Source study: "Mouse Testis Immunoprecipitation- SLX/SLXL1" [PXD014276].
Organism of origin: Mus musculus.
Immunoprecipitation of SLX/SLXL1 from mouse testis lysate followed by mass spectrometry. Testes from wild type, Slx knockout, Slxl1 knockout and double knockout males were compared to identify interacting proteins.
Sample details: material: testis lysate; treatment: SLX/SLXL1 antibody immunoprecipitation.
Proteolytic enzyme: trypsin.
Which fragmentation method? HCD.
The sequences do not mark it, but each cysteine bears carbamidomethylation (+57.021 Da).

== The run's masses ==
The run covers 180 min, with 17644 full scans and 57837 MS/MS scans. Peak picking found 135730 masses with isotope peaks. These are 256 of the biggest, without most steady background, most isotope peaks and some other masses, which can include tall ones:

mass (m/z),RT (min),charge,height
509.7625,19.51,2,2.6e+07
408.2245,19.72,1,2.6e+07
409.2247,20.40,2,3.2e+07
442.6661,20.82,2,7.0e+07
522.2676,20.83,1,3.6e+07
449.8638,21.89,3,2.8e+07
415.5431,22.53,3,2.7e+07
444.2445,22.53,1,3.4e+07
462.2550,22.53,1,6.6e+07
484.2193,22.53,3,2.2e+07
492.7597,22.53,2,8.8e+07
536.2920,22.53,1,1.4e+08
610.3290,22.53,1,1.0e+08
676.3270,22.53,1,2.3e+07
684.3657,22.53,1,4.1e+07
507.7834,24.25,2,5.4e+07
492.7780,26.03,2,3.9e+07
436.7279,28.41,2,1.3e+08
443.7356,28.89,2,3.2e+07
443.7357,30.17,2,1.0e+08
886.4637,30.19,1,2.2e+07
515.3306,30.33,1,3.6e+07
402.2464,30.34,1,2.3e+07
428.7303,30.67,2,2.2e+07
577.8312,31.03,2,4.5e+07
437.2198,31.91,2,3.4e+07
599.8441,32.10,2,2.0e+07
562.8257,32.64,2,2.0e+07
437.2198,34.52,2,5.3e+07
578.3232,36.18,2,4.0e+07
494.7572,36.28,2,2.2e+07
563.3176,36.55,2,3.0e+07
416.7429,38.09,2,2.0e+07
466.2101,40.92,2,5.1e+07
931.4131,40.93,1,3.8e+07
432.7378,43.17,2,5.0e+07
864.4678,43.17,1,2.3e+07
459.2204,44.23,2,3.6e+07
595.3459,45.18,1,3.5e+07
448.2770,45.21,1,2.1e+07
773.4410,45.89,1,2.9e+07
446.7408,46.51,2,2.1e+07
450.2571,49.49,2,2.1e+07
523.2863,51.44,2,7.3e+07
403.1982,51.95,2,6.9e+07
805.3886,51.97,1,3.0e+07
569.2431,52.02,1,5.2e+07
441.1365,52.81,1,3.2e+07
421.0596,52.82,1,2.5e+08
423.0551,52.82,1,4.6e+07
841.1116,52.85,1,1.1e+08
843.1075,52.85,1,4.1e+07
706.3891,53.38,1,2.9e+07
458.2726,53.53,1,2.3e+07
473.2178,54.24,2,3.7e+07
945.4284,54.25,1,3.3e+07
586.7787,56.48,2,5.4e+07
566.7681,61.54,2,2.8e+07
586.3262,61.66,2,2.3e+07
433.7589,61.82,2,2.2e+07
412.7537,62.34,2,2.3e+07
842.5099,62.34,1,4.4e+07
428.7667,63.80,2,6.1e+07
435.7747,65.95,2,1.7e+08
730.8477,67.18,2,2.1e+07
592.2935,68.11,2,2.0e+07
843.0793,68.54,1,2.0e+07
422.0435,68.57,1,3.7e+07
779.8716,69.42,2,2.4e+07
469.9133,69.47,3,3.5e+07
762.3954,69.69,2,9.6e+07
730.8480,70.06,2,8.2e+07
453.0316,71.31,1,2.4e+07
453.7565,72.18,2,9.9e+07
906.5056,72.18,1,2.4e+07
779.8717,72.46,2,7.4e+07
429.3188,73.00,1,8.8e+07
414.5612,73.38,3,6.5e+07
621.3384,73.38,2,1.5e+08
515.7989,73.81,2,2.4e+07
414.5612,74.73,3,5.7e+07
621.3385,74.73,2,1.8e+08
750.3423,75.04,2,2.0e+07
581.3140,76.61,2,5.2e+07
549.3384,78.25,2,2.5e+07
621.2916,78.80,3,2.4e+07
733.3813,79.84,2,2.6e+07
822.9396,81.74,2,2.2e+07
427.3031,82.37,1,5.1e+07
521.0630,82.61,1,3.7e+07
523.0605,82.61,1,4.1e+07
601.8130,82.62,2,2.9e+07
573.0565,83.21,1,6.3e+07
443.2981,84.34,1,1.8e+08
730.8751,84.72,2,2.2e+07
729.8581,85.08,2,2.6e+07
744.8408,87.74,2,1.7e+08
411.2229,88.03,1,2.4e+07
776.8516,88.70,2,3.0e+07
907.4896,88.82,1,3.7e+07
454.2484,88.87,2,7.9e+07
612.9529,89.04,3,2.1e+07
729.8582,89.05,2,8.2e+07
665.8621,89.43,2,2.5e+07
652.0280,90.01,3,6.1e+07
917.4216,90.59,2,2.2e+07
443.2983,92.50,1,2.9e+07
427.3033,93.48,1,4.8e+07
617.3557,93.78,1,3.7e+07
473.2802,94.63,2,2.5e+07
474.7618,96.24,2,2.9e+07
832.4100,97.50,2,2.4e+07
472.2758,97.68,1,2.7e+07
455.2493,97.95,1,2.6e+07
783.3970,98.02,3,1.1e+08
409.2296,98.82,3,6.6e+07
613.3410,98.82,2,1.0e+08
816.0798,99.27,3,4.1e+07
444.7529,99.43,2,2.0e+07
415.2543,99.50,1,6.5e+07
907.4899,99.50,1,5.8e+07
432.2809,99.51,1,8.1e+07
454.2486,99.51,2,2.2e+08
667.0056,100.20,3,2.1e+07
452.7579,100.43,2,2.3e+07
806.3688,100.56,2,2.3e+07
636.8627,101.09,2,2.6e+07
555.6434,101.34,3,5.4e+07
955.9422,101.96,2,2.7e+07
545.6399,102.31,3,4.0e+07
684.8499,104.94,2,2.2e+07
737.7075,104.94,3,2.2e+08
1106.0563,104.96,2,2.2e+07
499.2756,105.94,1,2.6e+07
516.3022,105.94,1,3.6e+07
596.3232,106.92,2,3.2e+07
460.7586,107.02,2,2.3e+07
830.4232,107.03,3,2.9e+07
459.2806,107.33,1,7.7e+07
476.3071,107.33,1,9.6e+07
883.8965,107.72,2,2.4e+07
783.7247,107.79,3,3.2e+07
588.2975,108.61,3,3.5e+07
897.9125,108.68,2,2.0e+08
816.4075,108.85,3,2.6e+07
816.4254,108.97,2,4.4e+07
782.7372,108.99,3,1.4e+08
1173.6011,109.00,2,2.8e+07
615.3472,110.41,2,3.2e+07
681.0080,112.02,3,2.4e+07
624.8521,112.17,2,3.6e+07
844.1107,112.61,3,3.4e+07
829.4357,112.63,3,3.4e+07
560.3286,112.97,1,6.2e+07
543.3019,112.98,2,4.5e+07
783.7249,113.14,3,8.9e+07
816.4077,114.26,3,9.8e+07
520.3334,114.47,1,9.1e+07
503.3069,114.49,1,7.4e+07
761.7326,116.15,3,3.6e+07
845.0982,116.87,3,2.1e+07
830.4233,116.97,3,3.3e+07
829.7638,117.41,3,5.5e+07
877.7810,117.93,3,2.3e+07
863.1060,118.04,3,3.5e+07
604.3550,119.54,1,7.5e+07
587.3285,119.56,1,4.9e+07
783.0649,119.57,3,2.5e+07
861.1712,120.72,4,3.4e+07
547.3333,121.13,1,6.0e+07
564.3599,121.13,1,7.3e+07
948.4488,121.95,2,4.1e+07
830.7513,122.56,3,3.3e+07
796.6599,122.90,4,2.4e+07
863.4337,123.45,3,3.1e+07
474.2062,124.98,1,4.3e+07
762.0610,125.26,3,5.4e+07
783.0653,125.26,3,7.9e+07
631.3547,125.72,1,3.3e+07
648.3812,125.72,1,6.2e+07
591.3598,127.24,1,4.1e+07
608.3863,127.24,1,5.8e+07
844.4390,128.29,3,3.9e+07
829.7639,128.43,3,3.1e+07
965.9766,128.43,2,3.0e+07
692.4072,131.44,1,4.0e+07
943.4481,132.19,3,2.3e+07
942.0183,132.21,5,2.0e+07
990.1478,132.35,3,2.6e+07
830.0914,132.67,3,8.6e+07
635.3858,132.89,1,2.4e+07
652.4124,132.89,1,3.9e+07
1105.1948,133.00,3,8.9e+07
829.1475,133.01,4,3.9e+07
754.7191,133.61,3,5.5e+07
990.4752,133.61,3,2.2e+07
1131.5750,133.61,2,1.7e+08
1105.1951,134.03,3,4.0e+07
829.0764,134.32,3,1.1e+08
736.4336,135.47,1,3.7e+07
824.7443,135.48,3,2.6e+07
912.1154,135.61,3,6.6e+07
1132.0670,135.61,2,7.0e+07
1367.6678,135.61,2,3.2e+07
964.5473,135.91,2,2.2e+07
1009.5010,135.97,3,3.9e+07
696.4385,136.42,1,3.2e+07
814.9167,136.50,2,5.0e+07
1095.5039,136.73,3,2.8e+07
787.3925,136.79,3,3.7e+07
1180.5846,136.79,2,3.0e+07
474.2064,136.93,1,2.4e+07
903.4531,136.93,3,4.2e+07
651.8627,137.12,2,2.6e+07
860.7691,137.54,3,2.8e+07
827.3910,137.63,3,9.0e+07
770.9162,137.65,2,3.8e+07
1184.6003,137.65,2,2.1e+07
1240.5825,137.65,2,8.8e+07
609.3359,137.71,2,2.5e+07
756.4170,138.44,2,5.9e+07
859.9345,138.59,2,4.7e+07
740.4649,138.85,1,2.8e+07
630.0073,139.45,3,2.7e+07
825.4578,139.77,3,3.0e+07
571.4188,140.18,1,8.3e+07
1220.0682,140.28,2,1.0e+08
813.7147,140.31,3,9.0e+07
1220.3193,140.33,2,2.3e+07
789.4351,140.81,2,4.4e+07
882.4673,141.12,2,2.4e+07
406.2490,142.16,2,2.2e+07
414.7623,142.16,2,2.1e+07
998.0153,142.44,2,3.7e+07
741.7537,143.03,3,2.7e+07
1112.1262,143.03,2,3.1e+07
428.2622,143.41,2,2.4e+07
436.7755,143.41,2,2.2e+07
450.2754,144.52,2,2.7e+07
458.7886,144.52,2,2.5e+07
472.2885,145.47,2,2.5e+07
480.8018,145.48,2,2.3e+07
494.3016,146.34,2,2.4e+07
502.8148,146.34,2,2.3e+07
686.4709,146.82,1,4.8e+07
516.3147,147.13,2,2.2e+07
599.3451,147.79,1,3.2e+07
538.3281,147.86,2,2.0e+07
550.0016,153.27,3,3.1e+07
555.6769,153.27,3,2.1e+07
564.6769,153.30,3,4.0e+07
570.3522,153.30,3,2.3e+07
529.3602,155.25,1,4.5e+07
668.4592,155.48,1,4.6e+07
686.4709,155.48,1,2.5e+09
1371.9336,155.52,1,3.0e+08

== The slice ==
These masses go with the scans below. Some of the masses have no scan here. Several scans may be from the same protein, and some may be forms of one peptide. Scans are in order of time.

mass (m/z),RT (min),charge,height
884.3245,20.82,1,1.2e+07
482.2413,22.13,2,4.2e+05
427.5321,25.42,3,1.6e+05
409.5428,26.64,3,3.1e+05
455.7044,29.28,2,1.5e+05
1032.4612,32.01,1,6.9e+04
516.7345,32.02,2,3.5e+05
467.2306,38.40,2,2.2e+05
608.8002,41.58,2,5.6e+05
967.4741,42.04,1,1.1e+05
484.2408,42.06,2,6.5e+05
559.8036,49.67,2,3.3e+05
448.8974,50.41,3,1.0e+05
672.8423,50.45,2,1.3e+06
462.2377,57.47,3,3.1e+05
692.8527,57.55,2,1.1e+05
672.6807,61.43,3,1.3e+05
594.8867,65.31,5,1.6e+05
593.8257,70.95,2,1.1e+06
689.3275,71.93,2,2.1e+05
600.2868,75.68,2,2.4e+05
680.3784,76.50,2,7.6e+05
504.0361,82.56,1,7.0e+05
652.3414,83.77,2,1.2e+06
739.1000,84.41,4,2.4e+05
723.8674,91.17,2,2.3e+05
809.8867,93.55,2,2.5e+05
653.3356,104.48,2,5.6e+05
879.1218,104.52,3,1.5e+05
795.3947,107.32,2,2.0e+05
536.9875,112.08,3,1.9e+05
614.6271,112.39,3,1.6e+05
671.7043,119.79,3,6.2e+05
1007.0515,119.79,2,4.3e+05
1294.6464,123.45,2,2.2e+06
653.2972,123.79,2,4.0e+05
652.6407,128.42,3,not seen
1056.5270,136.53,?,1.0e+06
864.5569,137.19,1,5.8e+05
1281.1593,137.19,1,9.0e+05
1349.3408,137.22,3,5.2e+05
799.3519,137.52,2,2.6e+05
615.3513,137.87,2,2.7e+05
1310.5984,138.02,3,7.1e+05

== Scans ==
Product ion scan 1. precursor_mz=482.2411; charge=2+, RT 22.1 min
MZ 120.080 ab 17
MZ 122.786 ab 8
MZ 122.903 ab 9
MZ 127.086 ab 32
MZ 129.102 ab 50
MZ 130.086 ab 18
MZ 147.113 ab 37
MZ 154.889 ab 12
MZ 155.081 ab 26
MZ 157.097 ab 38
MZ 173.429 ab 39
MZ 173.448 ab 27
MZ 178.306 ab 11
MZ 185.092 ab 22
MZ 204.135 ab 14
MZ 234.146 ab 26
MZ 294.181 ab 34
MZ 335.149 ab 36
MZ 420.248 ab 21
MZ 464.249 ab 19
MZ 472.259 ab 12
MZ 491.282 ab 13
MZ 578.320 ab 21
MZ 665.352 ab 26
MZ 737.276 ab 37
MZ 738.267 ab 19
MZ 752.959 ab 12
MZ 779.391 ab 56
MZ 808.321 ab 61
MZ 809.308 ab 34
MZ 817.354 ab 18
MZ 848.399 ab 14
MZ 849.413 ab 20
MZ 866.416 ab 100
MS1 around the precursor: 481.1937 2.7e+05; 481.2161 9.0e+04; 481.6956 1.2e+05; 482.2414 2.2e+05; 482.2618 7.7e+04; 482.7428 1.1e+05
Candidate: PSNSSASVSK
How sure: confident, 99%
Close rivals: none in contention
Fragment ions: 147.113 y1, 234.146 y2, 420.248 y4, 491.282 y5, 578.320 y6, 665.352 y7, 779.391 y8, 866.416 y9, 185.092 b2, 817.354 b9, 129.102 y1-H2O, 130.086 y1-NH3, 848.399 y9-H2O, 157.097 a2

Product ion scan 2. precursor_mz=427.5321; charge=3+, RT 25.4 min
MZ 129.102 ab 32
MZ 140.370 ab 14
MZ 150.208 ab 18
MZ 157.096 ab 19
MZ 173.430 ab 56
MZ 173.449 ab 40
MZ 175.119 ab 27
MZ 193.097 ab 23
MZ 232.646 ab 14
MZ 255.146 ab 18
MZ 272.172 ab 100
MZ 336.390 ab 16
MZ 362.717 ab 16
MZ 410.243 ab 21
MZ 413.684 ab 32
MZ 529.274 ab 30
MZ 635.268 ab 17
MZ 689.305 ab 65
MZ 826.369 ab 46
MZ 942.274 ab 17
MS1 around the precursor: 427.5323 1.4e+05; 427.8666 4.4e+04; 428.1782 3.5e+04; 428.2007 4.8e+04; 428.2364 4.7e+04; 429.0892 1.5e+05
Candidate: PSGGGVHCQEPR
How sure: probable, 90%
Close rivals: none in contention
Fragment ions: 175.119 y1, 272.172 y2, 529.274 y4, 689.305 y5, 826.369 y6, 413.684 y6^2, 255.146 y2-NH3, 157.096 a2

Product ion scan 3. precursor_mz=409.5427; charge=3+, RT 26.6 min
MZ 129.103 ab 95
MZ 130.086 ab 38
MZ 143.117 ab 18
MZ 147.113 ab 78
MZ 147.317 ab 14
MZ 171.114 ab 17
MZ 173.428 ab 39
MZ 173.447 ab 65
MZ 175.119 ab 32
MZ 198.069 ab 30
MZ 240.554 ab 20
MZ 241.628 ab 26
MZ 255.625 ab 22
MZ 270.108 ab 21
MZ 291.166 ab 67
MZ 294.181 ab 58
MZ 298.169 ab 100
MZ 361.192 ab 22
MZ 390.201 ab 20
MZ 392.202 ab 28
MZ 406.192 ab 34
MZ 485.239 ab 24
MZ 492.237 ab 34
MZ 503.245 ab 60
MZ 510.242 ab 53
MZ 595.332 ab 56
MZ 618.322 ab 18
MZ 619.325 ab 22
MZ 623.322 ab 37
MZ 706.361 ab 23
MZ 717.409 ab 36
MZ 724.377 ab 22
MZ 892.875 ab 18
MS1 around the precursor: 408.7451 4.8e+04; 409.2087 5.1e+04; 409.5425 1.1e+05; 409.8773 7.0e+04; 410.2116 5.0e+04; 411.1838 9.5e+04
Candidate: HRESLTPDGSK
How sure: confident, 99%
Close rivals: none in contention
Fragment ions: 147.113 y1, 291.166 y3, 406.192 y4, 503.245 y5, 510.242 b4, 255.625 b4^2, 623.322 b5, 724.377 b6, 129.103 y1-H2O, 130.086 y1-NH3, 485.239 y5-H2O, 492.237 b4-H2O, 706.361 b6-H2O, 595.332 a5, 270.108 internal PDG

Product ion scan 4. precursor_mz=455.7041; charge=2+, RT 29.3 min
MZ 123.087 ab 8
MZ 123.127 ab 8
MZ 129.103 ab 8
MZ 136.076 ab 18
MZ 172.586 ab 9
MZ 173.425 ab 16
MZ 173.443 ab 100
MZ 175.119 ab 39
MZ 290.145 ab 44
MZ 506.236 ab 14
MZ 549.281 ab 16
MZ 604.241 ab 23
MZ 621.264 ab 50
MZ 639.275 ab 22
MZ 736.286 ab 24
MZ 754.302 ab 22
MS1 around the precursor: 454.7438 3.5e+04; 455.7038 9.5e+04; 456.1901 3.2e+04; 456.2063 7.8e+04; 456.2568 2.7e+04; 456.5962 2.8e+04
Candidate: RDSFDDR
How sure: confident, 99%
Close rivals: none in contention
Fragment ions: 175.119 y1, 290.145 y2, 639.275 y5, 754.302 y6, 506.236 b4, 621.264 b5, 736.286 b6, 604.241 b5-NH3

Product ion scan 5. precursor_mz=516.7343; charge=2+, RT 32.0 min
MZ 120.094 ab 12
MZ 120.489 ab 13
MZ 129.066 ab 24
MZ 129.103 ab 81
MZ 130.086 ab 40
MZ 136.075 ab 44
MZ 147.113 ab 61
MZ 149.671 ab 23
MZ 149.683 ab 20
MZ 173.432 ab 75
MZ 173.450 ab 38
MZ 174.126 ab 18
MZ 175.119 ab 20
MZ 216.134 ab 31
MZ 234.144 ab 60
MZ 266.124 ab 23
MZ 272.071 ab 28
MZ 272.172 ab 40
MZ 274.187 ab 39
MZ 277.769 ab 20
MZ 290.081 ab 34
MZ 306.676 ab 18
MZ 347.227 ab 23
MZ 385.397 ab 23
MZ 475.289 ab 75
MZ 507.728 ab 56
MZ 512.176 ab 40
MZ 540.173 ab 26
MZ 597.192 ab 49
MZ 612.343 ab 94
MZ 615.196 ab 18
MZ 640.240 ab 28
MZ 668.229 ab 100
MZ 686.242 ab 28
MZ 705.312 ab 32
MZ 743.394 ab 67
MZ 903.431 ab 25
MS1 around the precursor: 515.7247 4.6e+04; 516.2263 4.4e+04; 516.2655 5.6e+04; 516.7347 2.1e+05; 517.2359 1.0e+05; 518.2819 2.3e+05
Candidate: ECMHGALSK
How sure: confident, 99%
Close rivals: none in contention
Fragment ions: 147.113 y1, 234.144 y2, 347.227 y3, 475.289 y5, 612.343 y6, 306.676 y6^2, 743.394 y7, 903.431 y8, 290.081 b2, 615.196 b5, 686.242 b6, 129.103 y1-H2O, 130.086 y1-NH3, 216.134 y2-H2O, 272.071 b2-H2O, 540.173 b4-H2O, 597.192 b5-H2O, 668.229 b6-H2O, 507.728 precursor-H2O^2, 129.066 internal GA, 266.124 internal HGA

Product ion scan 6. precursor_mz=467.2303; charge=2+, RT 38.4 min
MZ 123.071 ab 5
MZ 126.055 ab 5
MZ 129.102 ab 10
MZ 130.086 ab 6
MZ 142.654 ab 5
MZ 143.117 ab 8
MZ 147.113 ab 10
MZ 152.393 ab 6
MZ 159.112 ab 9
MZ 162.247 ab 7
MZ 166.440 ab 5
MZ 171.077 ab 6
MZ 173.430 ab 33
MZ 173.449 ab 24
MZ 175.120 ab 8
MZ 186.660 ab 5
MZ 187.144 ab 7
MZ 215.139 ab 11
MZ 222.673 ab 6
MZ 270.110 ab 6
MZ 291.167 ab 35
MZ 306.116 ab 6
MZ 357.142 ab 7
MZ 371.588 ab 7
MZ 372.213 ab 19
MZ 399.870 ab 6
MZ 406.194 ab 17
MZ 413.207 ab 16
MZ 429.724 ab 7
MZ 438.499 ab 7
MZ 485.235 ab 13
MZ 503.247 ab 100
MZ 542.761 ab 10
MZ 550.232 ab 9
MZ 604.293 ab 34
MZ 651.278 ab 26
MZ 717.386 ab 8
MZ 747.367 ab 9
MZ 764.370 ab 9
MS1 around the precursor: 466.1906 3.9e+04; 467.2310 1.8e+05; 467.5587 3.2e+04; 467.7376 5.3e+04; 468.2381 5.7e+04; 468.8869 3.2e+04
Relative to scan 3, the neutral mass is about 293.16 Da lighter. The peaks in common include scan 3's y1, y3, y4 and y5.
Candidate: ESLTPDGSK
How sure: confident, 99%
Close rivals: none in contention
Fragment ions: 147.113 y1, 291.167 y3, 406.194 y4, 503.247 y5, 604.293 y6, 717.386 y7, 129.102 y1-H2O, 130.086 y1-NH3, 485.235 y5-H2O, 413.207 b4-H2O, 187.144 internal LT-CO, 215.139 internal LT, 270.110 internal PDG, 357.142 internal PDGS

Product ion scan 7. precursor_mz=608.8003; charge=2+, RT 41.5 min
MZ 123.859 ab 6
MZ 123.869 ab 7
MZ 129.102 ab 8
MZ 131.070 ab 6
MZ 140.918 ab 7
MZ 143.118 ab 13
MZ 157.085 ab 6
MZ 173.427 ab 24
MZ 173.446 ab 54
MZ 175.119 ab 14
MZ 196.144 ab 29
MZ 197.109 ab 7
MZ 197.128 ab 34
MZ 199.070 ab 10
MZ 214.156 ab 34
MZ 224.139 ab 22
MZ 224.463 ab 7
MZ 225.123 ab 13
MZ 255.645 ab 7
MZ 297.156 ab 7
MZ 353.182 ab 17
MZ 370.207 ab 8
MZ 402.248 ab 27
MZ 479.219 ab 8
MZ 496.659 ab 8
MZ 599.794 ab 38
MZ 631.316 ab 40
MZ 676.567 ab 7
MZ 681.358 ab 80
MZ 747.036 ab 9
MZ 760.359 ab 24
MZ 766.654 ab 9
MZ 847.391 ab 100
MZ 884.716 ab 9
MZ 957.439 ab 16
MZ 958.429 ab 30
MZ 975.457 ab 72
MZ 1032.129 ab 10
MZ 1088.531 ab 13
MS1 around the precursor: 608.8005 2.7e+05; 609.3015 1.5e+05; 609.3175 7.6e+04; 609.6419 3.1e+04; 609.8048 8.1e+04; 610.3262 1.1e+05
Candidate: QLQSENDNLR
How sure: confident, 99%
Close rivals: none in contention
Fragment ions: 175.119 y1, 402.248 y3, 631.316 y5, 760.359 y6, 847.391 y7, 975.457 y8, 1088.531 y9, 370.207 b3, 957.439 y8-H2O, 958.429 y8-NH3, 479.219 y8-H2O^2, 224.139 b2-H2O, 225.123 b2-NH3, 353.182 b3-NH3, 214.156 a2, 599.794 precursor-H2O^2

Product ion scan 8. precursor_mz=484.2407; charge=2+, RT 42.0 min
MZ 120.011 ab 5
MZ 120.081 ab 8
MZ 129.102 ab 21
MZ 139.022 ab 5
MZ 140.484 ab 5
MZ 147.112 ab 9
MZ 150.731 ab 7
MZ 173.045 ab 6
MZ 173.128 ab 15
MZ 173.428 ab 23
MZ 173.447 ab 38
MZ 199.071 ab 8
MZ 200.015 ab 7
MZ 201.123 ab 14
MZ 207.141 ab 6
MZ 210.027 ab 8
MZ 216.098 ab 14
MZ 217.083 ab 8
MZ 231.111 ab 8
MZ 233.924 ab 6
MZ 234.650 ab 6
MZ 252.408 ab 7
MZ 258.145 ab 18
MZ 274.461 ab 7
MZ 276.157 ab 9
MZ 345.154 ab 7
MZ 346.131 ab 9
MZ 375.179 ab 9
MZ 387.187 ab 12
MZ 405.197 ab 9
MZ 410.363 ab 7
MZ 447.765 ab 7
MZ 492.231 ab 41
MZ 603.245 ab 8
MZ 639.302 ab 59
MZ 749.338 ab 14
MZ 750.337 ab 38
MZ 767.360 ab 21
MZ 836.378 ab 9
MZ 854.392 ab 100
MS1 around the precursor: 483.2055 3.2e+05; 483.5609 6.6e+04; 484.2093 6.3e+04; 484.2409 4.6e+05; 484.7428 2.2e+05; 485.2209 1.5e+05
Candidate: ISQFSEEK
How sure: confident, 99%
Close rivals: none in contention
Fragment ions: 147.112 y1, 276.157 y2, 405.197 y3, 492.231 y4, 639.302 y5, 767.360 y6, 854.392 y7, 201.123 b2, 129.102 y1-H2O, 258.145 y2-H2O, 387.187 y3-H2O, 749.338 y6-H2O, 750.337 y6-NH3, 375.179 y6-H2O^2, 836.378 y7-H2O, 173.128 a2, 199.071 internal SE-H2O, 216.098 internal SQ, 217.083 internal SE, 120.081 Imm-F

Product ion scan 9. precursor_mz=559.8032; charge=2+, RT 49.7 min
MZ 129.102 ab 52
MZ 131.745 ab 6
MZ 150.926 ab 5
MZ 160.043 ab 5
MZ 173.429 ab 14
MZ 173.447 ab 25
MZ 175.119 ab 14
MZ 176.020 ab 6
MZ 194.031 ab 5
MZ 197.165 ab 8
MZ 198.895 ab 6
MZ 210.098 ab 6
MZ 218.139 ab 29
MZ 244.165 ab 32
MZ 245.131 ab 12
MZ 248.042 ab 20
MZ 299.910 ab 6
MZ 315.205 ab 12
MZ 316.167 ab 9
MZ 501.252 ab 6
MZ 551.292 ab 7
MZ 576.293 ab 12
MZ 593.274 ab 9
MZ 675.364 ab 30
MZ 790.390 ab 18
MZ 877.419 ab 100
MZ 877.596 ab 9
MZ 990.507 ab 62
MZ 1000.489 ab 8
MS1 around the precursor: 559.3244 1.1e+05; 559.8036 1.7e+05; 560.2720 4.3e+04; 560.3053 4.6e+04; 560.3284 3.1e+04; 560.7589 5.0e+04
Candidate: KLSDVCQLR
How sure: confident, 99%
Close rivals: none in contention
Fragment ions: 175.119 y1, 576.293 y4, 675.364 y5, 790.390 y6, 877.419 y7, 990.507 y8, 551.292 precursor-NH3^2, 501.252 internal VCQL

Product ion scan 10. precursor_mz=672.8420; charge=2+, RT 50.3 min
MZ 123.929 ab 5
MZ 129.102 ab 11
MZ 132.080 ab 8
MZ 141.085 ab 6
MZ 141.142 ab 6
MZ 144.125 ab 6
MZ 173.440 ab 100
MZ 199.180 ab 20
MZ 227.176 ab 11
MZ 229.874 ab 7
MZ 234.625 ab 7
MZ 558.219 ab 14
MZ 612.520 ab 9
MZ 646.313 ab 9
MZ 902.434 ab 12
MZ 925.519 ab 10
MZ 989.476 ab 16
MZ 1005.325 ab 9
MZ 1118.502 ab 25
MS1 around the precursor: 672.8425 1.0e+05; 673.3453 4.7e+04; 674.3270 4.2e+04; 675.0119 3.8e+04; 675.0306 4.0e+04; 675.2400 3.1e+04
Candidate: IIESQQDEINR
How sure: probable, 90%
Close rivals: none in contention
Fragment ions: 646.313 y5, 902.434 y7, 989.476 y8, 1118.502 y9, 227.176 b2, 199.180 a2

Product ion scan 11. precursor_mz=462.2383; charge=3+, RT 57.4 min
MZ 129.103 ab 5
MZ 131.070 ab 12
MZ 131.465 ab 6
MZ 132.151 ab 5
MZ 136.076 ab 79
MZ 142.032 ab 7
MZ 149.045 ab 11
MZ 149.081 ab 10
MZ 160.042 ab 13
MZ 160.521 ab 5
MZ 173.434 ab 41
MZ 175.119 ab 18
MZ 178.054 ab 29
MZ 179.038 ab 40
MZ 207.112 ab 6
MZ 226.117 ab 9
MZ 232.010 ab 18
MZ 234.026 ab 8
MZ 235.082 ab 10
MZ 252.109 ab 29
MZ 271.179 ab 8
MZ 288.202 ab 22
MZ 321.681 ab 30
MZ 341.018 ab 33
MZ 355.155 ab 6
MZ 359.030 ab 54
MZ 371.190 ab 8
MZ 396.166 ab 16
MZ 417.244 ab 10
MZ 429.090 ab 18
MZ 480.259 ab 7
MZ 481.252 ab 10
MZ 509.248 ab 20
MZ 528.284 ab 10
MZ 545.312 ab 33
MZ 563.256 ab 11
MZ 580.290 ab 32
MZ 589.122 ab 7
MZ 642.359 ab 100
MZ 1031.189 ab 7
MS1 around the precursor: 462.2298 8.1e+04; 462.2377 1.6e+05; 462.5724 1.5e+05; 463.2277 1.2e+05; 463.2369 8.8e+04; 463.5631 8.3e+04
Candidate: NHSGIAYPQELR
How sure: confident, 99%
Close rivals: none in contention
Fragment ions: 175.119 y1, 288.202 y2, 417.244 y3, 545.312 y4, 642.359 y5, 321.681 y5^2, 252.109 b2, 396.166 b4, 509.248 b5, 580.290 b6, 271.179 y2-NH3, 528.284 y4-NH3, 235.082 b2-NH3, 563.256 b6-NH3, 481.252 a5, 226.117 internal PQ, 371.190 internal QEL, 136.076 Imm-Y

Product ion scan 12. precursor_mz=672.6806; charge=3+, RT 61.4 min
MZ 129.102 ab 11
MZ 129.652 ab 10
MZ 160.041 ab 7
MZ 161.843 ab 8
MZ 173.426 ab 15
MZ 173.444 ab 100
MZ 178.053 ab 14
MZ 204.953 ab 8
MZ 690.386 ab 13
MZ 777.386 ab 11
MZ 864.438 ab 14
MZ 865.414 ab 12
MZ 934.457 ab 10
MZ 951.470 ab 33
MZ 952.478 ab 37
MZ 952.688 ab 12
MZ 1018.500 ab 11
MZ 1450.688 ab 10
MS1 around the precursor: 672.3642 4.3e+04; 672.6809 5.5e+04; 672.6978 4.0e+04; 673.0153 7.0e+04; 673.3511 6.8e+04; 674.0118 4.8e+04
Candidate: GPKPGGLGSGSGISSGTETLEK
How sure: possible, 60%
Close rivals: none in contention
Fragment ions: 777.386 y7, 864.438 y8, 951.470 y9, 952.478 b12, 129.102 y1-H2O, 934.457 b12-H2O

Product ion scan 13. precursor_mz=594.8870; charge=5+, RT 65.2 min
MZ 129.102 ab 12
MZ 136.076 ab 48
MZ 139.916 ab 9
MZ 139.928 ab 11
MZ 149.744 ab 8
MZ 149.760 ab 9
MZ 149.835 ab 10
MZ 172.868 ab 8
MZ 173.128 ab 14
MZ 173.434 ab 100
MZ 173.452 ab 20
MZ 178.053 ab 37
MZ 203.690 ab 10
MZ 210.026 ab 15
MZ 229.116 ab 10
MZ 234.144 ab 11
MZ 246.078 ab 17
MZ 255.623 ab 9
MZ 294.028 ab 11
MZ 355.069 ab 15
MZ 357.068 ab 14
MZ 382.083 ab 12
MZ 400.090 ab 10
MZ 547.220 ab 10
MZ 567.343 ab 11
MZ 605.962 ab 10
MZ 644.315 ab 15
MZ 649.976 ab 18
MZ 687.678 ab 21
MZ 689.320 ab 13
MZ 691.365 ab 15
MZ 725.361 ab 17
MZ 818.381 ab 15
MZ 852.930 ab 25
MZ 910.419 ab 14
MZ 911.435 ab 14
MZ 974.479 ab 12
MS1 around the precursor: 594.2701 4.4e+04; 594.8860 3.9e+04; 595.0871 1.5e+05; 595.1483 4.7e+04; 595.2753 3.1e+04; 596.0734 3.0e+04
Candidate: QMGETYSLLDQGHEAEQSRPQTIHSK
How sure: probable, 90%
Close rivals: none in contention
Fragment ions: 234.144 y2, 691.365 y12^2, 852.930 y15^2, 974.479 y17^2, 649.976 y17^3, 687.678 y18^3, 725.361 y19^3, 547.220 b5, 129.102 y1-H2O, 136.076 Imm-Y

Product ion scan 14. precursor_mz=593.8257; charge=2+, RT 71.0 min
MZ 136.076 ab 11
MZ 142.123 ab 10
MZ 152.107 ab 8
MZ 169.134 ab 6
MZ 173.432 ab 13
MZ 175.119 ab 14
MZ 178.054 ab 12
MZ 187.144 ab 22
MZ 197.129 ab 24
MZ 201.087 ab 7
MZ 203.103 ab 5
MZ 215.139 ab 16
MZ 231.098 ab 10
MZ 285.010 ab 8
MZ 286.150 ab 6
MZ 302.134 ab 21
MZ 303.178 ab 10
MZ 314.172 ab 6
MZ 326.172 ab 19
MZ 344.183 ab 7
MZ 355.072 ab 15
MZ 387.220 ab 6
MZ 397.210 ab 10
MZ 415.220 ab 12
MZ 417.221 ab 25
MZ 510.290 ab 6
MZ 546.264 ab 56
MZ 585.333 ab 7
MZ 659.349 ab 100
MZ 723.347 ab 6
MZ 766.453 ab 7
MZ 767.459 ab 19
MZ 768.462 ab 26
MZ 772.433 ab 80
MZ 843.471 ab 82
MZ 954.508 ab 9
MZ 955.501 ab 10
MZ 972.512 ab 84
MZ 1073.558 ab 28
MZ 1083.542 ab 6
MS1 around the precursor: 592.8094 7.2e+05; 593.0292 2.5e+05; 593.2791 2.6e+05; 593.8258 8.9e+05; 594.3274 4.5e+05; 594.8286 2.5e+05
Candidate: LTEALLENQR
How sure: confident, 99%
Close rivals: none in contention
Fragment ions: 175.119 y1, 303.178 y2, 417.221 y3, 546.264 y4, 659.349 y5, 772.433 y6, 843.471 y7, 972.512 y8, 1073.558 y9, 215.139 b2, 344.183 b3, 415.220 b4, 286.150 y2-NH3, 954.508 y8-H2O, 197.129 b2-H2O, 326.172 b3-H2O, 397.210 b4-H2O, 510.290 b5-H2O, 187.144 a2, 201.087 internal EA, 203.103 internal TE-CO, 231.098 internal TE, 302.134 internal TEA, 314.172 internal EAL

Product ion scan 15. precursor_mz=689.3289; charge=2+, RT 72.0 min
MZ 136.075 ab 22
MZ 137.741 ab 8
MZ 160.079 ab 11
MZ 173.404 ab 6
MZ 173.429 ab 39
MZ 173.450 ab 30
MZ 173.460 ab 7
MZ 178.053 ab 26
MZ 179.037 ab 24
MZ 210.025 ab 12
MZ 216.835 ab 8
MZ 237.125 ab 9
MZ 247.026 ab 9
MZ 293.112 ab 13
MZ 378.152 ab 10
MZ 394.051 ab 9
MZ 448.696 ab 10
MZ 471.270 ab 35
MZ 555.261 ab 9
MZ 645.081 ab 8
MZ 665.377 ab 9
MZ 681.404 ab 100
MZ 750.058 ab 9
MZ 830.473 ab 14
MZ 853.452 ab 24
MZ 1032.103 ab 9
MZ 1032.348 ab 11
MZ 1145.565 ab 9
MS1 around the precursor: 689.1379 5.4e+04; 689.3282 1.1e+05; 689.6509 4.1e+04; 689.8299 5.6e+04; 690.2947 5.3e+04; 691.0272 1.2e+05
Candidate: MTYEGDPIPAQR
How sure: probable, 90%
Close rivals: none in contention
Fragment ions: 471.270 y4, 681.404 y6, 853.452 y8, 1145.565 y10, 378.152 b3-H2O, 293.112 internal YE, 136.075 Imm-Y

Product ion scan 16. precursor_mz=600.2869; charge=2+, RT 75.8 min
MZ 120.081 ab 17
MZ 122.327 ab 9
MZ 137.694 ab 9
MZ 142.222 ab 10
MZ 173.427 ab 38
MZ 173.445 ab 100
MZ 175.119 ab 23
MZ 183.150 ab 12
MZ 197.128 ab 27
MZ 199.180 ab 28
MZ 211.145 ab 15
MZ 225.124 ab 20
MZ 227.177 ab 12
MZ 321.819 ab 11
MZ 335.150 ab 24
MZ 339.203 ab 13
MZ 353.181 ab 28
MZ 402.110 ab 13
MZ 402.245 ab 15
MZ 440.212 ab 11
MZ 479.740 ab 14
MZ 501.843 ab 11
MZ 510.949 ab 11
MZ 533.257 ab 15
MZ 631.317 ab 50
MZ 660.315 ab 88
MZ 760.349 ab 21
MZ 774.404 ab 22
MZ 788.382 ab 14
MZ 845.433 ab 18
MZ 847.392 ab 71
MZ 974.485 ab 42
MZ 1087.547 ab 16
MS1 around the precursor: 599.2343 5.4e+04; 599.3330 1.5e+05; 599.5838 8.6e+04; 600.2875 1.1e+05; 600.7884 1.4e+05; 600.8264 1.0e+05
Against scan 7, the neutral mass is about 17.03 Da lighter. The peaks in common include that scan's y1, y3, y5, y6 and y7. Moved by the same mass: that scan's b3 to 353.181.
Candidate: (pyro)-QLQSENDNLR
How sure: confident, 99%
Close rivals: none in contention
Fragment ions: 175.119 y1, 402.245 y3, 631.317 y5, 760.349 y6, 847.392 y7, 225.124 b2, 353.181 b3, 440.212 b4, 197.128 a2

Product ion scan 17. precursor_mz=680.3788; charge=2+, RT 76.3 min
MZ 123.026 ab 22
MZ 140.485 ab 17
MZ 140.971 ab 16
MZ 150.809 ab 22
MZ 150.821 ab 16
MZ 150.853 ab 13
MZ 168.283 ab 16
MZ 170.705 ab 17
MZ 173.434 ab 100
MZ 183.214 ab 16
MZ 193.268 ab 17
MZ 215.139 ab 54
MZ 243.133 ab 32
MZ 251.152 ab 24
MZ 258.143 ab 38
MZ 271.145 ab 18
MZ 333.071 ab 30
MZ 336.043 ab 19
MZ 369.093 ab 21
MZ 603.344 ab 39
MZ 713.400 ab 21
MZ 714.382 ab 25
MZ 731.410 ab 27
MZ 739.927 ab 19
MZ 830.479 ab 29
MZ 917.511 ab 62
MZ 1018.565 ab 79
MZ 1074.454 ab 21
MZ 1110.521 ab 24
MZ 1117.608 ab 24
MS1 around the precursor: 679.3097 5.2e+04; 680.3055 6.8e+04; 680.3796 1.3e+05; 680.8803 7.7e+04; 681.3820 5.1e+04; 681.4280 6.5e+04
Candidate: ELVTSVQSLQQK
How sure: confident, 99%
Close rivals: none in contention
Fragment ions: 603.344 y5, 731.410 y6, 830.479 y7, 917.511 y8, 1018.565 y9, 1117.608 y10, 243.133 b2, 258.143 y2-NH3, 713.400 y6-H2O, 714.382 y6-NH3, 215.139 a2

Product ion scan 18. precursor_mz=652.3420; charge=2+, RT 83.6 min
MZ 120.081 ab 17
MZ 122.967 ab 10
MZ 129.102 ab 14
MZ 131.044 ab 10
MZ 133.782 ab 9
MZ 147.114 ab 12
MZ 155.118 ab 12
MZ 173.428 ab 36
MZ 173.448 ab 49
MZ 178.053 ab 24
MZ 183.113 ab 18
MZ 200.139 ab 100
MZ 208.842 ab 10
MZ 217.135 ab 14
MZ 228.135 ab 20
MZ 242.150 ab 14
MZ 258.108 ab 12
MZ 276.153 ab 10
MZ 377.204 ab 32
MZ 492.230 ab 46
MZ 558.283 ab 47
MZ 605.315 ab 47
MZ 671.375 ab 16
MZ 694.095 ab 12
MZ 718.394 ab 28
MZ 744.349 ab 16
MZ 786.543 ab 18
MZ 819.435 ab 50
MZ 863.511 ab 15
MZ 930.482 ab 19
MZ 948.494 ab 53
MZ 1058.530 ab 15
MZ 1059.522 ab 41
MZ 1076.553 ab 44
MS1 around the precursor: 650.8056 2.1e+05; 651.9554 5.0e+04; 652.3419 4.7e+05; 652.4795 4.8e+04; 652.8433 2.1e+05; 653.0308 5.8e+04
Candidate: NLQETLIDTEK
How sure: confident, 99%
Close rivals: none in contention
Fragment ions: 147.114 y1, 276.153 y2, 377.204 y3, 492.230 y4, 605.315 y5, 718.394 y6, 819.435 y7, 948.494 y8, 1076.553 y9, 228.135 b2, 129.102 y1-H2O, 930.482 y8-H2O, 1058.530 y9-H2O, 1059.522 y9-NH3, 200.139 a2, 242.150 internal LQ, 258.108 internal QE

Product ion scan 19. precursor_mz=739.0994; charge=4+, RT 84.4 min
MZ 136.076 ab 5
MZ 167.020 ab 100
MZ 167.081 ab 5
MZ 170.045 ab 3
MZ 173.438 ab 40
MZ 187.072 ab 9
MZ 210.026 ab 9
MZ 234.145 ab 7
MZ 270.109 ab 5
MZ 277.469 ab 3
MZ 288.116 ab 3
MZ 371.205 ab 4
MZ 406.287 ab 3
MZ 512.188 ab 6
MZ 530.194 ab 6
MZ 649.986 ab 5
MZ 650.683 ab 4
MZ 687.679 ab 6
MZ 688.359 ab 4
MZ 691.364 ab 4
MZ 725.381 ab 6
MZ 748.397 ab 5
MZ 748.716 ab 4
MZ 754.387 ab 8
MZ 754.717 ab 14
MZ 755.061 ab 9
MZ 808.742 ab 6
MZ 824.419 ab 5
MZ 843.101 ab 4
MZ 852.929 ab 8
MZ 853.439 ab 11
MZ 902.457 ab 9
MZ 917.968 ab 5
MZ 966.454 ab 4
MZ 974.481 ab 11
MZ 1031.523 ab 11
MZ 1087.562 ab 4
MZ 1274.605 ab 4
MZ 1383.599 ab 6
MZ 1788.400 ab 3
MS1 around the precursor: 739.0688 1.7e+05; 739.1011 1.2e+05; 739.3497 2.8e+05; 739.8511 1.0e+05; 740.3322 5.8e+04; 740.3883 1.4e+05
Against scan 13, the neutral mass is about 17.03 Da lighter. Shared peaks include that scan's y2, y12^2, y15^2, y17^2, y17^3 and y18^3. Moved by the same mass: scan 13's b5 to 530.194.
Candidate: (pyro)-QMGETYSLLDQGHEAEQSRPQTIHSK
How sure: probable, 90%
Close rivals: none in contention
Fragment ions: 234.145 y2, 371.205 y3, 691.364 y12^2, 824.419 y14^2, 852.929 y15^2, 974.481 y17^2, 649.986 y17^3, 687.679 y18^3, 1087.562 y19^2, 725.381 y19^3, 754.387 y20^3, 808.742 y21^3, 530.194 b5, 512.188 b5-H2O, 136.076 Imm-Y, 754.717 y20^3 13C

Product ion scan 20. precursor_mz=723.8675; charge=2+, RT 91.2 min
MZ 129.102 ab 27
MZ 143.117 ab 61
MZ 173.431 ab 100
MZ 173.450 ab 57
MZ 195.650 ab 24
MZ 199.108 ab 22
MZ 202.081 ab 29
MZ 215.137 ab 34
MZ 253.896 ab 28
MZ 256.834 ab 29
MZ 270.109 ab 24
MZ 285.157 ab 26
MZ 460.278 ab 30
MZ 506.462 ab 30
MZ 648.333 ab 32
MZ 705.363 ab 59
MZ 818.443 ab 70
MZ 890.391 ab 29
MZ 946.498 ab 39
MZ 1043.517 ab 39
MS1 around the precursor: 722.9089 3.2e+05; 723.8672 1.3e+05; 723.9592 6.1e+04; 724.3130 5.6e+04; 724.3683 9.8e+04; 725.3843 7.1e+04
Candidate: GLNSEQLNMLAEK
How sure: probable, 90%
Close rivals: none in contention
Fragment ions: 460.278 y4, 705.363 y6, 818.443 y7, 946.498 y8, 285.157 b3, 129.102 y1-H2O, 143.117 a2

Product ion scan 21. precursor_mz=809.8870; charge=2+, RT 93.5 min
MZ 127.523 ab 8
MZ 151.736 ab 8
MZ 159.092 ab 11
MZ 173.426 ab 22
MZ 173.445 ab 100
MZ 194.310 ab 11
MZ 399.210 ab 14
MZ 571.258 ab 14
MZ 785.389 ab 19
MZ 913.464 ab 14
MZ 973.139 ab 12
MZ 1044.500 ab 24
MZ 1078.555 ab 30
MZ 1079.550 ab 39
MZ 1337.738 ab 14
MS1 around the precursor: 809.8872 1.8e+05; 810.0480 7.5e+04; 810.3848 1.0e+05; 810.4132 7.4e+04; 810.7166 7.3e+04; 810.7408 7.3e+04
Candidate: WSTSLMQTLGDHSR
How sure: probable, 90%
Close rivals: none in contention
Fragment ions: 399.210 y3, 571.258 y5, 785.389 y7, 159.092 Imm-W

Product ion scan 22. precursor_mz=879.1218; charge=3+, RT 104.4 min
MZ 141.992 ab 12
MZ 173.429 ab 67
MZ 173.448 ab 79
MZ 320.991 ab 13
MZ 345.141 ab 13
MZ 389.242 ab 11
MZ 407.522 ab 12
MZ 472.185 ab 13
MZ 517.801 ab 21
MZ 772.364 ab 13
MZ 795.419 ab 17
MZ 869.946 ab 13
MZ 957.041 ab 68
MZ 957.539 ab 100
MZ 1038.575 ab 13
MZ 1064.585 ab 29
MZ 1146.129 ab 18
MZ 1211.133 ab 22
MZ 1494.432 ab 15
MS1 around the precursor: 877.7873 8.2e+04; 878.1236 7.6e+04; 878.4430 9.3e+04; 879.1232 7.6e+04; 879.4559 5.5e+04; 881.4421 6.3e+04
Candidate: SQEYSQPLLTIPEDGLNRPPPQR
How sure: possible, 60%
Close rivals: none in contention
Fragment ions: 517.801 y9^2, 795.419 y14^2, 957.041 y17^2, 1064.585 y19^2, 1146.129 y20^2, 345.141 b3, 957.539 y17^2 13C

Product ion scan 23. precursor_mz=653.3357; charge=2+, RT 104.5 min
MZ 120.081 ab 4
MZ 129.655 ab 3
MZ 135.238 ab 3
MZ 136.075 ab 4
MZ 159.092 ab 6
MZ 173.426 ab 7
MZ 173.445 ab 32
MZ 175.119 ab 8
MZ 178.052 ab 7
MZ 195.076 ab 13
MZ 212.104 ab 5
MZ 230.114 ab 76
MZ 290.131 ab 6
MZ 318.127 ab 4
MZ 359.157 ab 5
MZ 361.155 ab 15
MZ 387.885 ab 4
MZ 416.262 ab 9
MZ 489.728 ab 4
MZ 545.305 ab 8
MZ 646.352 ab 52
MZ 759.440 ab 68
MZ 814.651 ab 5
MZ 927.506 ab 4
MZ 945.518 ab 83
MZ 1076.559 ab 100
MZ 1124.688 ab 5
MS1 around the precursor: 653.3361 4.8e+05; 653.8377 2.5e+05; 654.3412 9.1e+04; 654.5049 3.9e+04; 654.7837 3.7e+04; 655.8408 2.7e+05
Candidate: TQMWLTEQLR
How sure: confident, 99%
Close rivals: none in contention
Fragment ions: 175.119 y1, 416.262 y3, 545.305 y4, 646.352 y5, 759.440 y6, 945.518 y7, 1076.559 y8, 230.114 b2, 361.155 b3, 927.506 y7-H2O, 212.104 b2-H2O, 290.131 internal MW-CO, 318.127 internal MW, 359.157 internal TEQ, 159.092 Imm-W

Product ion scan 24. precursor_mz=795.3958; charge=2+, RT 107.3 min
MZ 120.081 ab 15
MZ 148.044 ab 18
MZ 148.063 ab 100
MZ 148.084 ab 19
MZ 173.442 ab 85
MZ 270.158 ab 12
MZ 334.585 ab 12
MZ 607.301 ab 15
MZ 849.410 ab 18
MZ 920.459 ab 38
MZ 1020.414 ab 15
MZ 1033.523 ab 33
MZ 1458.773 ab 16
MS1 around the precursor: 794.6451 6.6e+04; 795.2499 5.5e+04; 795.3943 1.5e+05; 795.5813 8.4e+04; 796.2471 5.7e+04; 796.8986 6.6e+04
Candidate: EVAEQLAEIYGPDR
How sure: possible, 60%
Close rivals: none in contention
Fragment ions: 849.410 y7, 920.459 y8, 1033.523 y9

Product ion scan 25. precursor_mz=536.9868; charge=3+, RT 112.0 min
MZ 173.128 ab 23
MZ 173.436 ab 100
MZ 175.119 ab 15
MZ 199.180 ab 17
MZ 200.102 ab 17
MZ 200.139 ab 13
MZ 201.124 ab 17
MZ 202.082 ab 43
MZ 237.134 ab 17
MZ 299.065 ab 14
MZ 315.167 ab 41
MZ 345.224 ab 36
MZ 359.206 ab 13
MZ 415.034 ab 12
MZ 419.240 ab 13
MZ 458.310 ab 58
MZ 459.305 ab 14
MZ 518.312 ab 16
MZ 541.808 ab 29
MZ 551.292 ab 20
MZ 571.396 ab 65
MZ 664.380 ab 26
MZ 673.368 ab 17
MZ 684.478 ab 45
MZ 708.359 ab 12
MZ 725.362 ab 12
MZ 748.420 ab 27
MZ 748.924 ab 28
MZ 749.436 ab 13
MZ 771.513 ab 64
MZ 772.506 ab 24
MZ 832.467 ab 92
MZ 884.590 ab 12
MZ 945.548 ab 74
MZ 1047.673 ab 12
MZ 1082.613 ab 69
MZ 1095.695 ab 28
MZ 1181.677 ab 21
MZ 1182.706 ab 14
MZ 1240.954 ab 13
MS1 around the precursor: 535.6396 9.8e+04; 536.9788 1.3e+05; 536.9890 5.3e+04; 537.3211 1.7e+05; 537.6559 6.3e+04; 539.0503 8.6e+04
Candidate: AQGKEPNLSLLLGIR
How sure: confident, 99%
Close rivals: none in contention
Fragment ions: 175.119 y1, 345.224 y3, 458.310 y4, 571.396 y5, 684.478 y6, 771.513 y7, 884.590 y8, 1095.695 y10, 200.102 b2, 725.362 b7, 315.167 internal GKE

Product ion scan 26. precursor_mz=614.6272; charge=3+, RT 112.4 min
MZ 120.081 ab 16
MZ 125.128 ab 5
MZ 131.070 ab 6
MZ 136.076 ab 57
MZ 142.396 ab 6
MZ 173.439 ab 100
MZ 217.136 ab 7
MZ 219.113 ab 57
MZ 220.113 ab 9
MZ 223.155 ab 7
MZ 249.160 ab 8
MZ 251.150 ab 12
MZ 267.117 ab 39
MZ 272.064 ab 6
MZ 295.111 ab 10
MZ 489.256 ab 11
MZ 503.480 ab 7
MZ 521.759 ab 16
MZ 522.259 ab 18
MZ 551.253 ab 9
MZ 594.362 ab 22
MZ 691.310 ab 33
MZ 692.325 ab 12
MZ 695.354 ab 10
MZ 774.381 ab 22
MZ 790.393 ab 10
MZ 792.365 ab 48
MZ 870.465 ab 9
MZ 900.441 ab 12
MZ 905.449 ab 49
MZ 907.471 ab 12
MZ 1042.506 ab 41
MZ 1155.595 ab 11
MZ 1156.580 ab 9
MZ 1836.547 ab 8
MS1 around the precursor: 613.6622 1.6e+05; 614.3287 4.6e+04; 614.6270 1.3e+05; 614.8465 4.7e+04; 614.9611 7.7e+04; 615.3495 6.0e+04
Candidate: YMASSFLHLTSDQWR
How sure: possible, 60%
Close rivals: FM(ox)ASSFLHLTSDQWR - unlikely, 35%
Fragment ions (best match): 489.256 y3, 691.310 y5, 792.365 y6, 905.449 y7, 1042.506 y8, 521.759 y8^2, 1155.595 y9, 695.354 y11^2, 774.381 y13^2, 295.111 b2, 267.117 a2, 223.155 internal LH-CO, 251.150 internal LH, 120.081 Imm-F, 136.076 Imm-Y, 522.259 y8^2 13C

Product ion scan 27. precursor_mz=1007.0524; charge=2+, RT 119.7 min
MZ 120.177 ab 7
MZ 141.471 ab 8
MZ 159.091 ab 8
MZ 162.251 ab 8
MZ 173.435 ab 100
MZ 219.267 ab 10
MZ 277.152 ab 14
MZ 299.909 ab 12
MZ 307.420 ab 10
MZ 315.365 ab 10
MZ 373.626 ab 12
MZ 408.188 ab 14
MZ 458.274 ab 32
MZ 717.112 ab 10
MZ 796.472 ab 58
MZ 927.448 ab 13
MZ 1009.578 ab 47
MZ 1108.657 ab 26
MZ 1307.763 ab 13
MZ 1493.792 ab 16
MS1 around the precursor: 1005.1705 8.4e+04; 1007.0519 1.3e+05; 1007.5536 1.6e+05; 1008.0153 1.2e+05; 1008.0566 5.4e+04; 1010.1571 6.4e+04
Candidate: YLMLGQQAVGGVPIQPSVR
How sure: probable, 90%
Close rivals: none in contention
Fragment ions: 458.274 y4, 796.472 y7, 1009.578 y10, 1108.657 y11, 1307.763 y13, 277.152 b2, 408.188 b3

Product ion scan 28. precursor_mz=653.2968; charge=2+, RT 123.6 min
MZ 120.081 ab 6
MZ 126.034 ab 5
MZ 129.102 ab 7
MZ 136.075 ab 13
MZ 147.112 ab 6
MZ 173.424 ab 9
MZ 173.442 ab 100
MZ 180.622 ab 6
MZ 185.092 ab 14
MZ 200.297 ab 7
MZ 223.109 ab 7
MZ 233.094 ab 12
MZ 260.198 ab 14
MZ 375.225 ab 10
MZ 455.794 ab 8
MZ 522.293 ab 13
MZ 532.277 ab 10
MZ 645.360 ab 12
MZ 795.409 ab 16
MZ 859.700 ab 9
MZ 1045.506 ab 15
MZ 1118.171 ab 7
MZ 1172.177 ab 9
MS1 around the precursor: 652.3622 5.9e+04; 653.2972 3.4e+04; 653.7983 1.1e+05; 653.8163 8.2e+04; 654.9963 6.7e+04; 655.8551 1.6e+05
Candidate: EMSYCLFDLK
How sure: confident, 99%
Close rivals: none in contention
Fragment ions: 147.112 y1, 260.198 y2, 375.225 y3, 522.293 y4, 795.409 y6, 1045.506 y8, 129.102 y1-H2O, 233.094 a2, 120.081 Imm-F, 136.075 Imm-Y

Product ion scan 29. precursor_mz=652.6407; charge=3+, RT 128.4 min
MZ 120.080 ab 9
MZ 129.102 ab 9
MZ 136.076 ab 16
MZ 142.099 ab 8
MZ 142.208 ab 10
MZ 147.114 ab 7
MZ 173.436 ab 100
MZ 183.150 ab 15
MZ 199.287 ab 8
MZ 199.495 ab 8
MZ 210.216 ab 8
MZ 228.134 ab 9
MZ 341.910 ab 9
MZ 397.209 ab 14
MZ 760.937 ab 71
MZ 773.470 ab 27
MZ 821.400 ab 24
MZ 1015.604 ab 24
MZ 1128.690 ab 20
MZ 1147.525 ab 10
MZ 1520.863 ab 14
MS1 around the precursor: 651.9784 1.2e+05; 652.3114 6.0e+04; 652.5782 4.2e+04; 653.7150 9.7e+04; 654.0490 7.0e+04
Candidate: not identified

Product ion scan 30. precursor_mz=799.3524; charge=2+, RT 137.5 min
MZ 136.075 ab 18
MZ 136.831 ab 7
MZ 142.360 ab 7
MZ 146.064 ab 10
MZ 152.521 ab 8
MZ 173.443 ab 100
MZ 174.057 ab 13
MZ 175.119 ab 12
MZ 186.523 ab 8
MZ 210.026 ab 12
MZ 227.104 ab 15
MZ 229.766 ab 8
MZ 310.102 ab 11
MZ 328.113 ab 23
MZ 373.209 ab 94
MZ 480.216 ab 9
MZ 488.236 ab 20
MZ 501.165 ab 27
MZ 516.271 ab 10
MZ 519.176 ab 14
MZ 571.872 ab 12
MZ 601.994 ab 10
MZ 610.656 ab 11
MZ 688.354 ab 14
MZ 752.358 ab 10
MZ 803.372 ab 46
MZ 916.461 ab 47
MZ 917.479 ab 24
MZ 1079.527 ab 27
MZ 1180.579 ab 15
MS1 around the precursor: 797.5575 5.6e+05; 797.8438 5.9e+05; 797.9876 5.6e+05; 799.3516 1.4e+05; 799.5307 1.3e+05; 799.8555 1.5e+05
Candidate: (ac)-MEDTYIDSLDPEK
How sure: confident, 99%
Close rivals: none in contention
Fragment ions: 373.209 y3, 488.236 y4, 688.354 y6, 803.372 y7, 916.461 y8, 1079.527 y9, 1180.579 y10, 174.057 b1, 519.176 b4, 501.165 b4-H2O, 146.064 a1, 227.104 internal PE, 136.075 Imm-Y

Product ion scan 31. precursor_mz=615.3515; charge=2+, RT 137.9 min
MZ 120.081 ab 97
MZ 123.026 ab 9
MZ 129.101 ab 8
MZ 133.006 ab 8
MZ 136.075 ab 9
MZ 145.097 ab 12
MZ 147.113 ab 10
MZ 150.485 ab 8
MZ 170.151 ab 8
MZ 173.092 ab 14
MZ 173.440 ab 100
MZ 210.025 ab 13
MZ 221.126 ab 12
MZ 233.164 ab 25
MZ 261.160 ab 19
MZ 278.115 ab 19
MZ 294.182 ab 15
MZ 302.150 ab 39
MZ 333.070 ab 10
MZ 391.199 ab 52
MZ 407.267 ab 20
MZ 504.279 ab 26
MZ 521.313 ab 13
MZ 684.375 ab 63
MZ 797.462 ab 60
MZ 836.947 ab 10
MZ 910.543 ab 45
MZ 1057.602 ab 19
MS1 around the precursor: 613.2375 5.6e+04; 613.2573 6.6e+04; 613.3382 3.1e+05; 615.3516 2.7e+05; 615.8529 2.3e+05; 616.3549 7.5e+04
Candidate: ATFLIYNLFK
How sure: confident, 99%
Close rivals: none in contention
Fragment ions: 147.113 y1, 294.182 y2, 407.267 y3, 521.313 y4, 684.375 y5, 797.462 y6, 910.543 y7, 173.092 b2, 129.101 y1-H2O, 504.279 y4-NH3, 302.150 b3-H2O, 145.097 a2, 233.164 internal FL-CO, 261.160 internal FL, 278.115 internal YN, 391.199 internal IYN, 120.081 Imm-F, 136.075 Imm-Y

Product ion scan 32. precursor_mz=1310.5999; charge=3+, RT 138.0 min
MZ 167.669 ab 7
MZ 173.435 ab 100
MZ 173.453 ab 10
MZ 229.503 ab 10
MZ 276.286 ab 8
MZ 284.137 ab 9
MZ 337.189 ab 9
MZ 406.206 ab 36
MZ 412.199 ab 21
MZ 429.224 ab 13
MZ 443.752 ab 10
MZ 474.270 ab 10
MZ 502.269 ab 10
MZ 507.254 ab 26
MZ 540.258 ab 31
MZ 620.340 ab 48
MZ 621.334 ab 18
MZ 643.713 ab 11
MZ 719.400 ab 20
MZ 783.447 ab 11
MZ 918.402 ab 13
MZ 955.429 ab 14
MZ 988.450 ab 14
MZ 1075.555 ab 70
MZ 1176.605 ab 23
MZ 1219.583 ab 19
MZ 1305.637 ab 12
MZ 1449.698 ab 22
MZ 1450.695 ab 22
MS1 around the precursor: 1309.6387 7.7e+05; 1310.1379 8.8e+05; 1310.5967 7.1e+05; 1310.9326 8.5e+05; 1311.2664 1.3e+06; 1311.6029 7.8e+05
Candidate: TTDDSYSLAPWQQPQTEEFQQGSETPMQVLTGSSR
How sure: possible, 60%
Close rivals: none in contention
Fragment ions: 406.206 y4, 507.254 y5, 620.340 y6, 719.400 y7, 1075.555 y10, 1176.605 y11, 1305.637 y12, 1449.698 y14, 284.137 internal PW, 412.199 internal PWQ, 540.258 internal PWQQ, 1450.695 y14 13C

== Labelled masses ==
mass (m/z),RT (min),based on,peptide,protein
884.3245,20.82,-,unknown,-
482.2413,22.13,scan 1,PSNSSASVSK,Cep85l
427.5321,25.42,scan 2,PSGGGVHCQEPR,Otud7b
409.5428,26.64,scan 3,HRESLTPDGSK,Cep85l
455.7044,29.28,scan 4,RDSFDDR,Matr3
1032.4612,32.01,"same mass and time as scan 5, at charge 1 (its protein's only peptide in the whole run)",ECMHGALSK,Ubap2l (rests on one peptide)
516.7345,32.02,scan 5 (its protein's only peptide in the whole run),ECMHGALSK,Ubap2l (rests on one peptide)
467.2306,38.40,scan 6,ESLTPDGSK,Cep85l
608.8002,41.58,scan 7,QLQSENDNLR,Cep85l
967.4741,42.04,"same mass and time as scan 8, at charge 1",ISQFSEEK,Cep85l
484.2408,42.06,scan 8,ISQFSEEK,Cep85l
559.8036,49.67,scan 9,KLSDVCQLR,Cep85l
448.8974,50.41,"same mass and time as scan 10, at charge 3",IIESQQDEINR,Cep85l
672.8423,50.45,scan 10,IIESQQDEINR,Cep85l
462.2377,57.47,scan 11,NHSGIAYPQELR,Cep85l
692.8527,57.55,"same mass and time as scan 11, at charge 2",NHSGIAYPQELR,Cep85l
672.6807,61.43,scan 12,GPKPGGLGSGSGISSGTETLEK (uncertain),"Otud7b, if the peptide is right"
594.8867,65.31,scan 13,QMGETYSLLDQGHEAEQSRPQTIHSK,Cep85l
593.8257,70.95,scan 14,LTEALLENQR,Cep85l
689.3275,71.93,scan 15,MTYEGDPIPAQR,Stat4
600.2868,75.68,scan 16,(pyro)-QLQSENDNLR,Cep85l
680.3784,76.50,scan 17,ELVTSVQSLQQK,Cep85l
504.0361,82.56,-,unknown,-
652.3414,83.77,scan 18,NLQETLIDTEK,Cep85l
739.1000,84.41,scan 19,(pyro)-QMGETYSLLDQGHEAEQSRPQTIHSK,Cep85l
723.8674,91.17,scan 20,GLNSEQLNMLAEK,Stat4
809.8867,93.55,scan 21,WSTSLMQTLGDHSR,Cep85l
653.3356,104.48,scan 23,TQMWLTEQLR,Cep85l
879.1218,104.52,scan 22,SQEYSQPLLTIPEDGLNRPPPQR (uncertain),"Rsph6a, if the peptide is right"
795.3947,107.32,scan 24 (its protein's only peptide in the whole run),EVAEQLAEIYGPDR (uncertain),"Dpm1, if the peptide is right (rests on one peptide)"
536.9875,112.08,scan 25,AQGKEPNLSLLLGIR,Cep85l
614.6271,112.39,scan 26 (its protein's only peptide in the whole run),YMASSFLHLTSDQWR (uncertain),"Iglc3, if the peptide is right (rests on one peptide)"
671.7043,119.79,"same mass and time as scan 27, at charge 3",YLMLGQQAVGGVPIQPSVR,Cep85l
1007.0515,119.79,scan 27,YLMLGQQAVGGVPIQPSVR,Cep85l
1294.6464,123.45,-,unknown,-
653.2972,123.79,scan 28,EMSYCLFDLK,Cep85l
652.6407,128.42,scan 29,unknown,-
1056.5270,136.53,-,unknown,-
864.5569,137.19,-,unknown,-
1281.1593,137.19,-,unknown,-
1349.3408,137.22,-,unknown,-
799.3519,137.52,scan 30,(ac)-MEDTYIDSLDPEK,Gtsf1
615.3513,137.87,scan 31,ATFLIYNLFK,Stat4
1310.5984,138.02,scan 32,TTDDSYSLAPWQQPQTEEFQQGSETPMQVLTGSSR (uncertain),"Cep85l, if the peptide is right"

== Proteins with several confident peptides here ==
- Scans 1, 3, 6, 7, 8, 9, 10, 11, 13, 14, 16, 17, 18, 19, 21, 23, 25, 27 and 28: 17 peptides of Centrosomal protein of 85 kDa-like (Cep85l, A0A1W2P884). These scans cover residues 104-138, 169-180, 277-305, 467-474, 541-551, 576-587, 605-614, 623-633, 669-704, 719-728, 738-752 and 773-781 of its 806 residues. Scan 32 may belong here too.
- Scans 15, 20 and 31: 3 peptides of Signal transducer and activator of transcription 4 (Stat4, P42228). These scans cover residues 287-298, 305-314 and 510-522 of its 749 residues.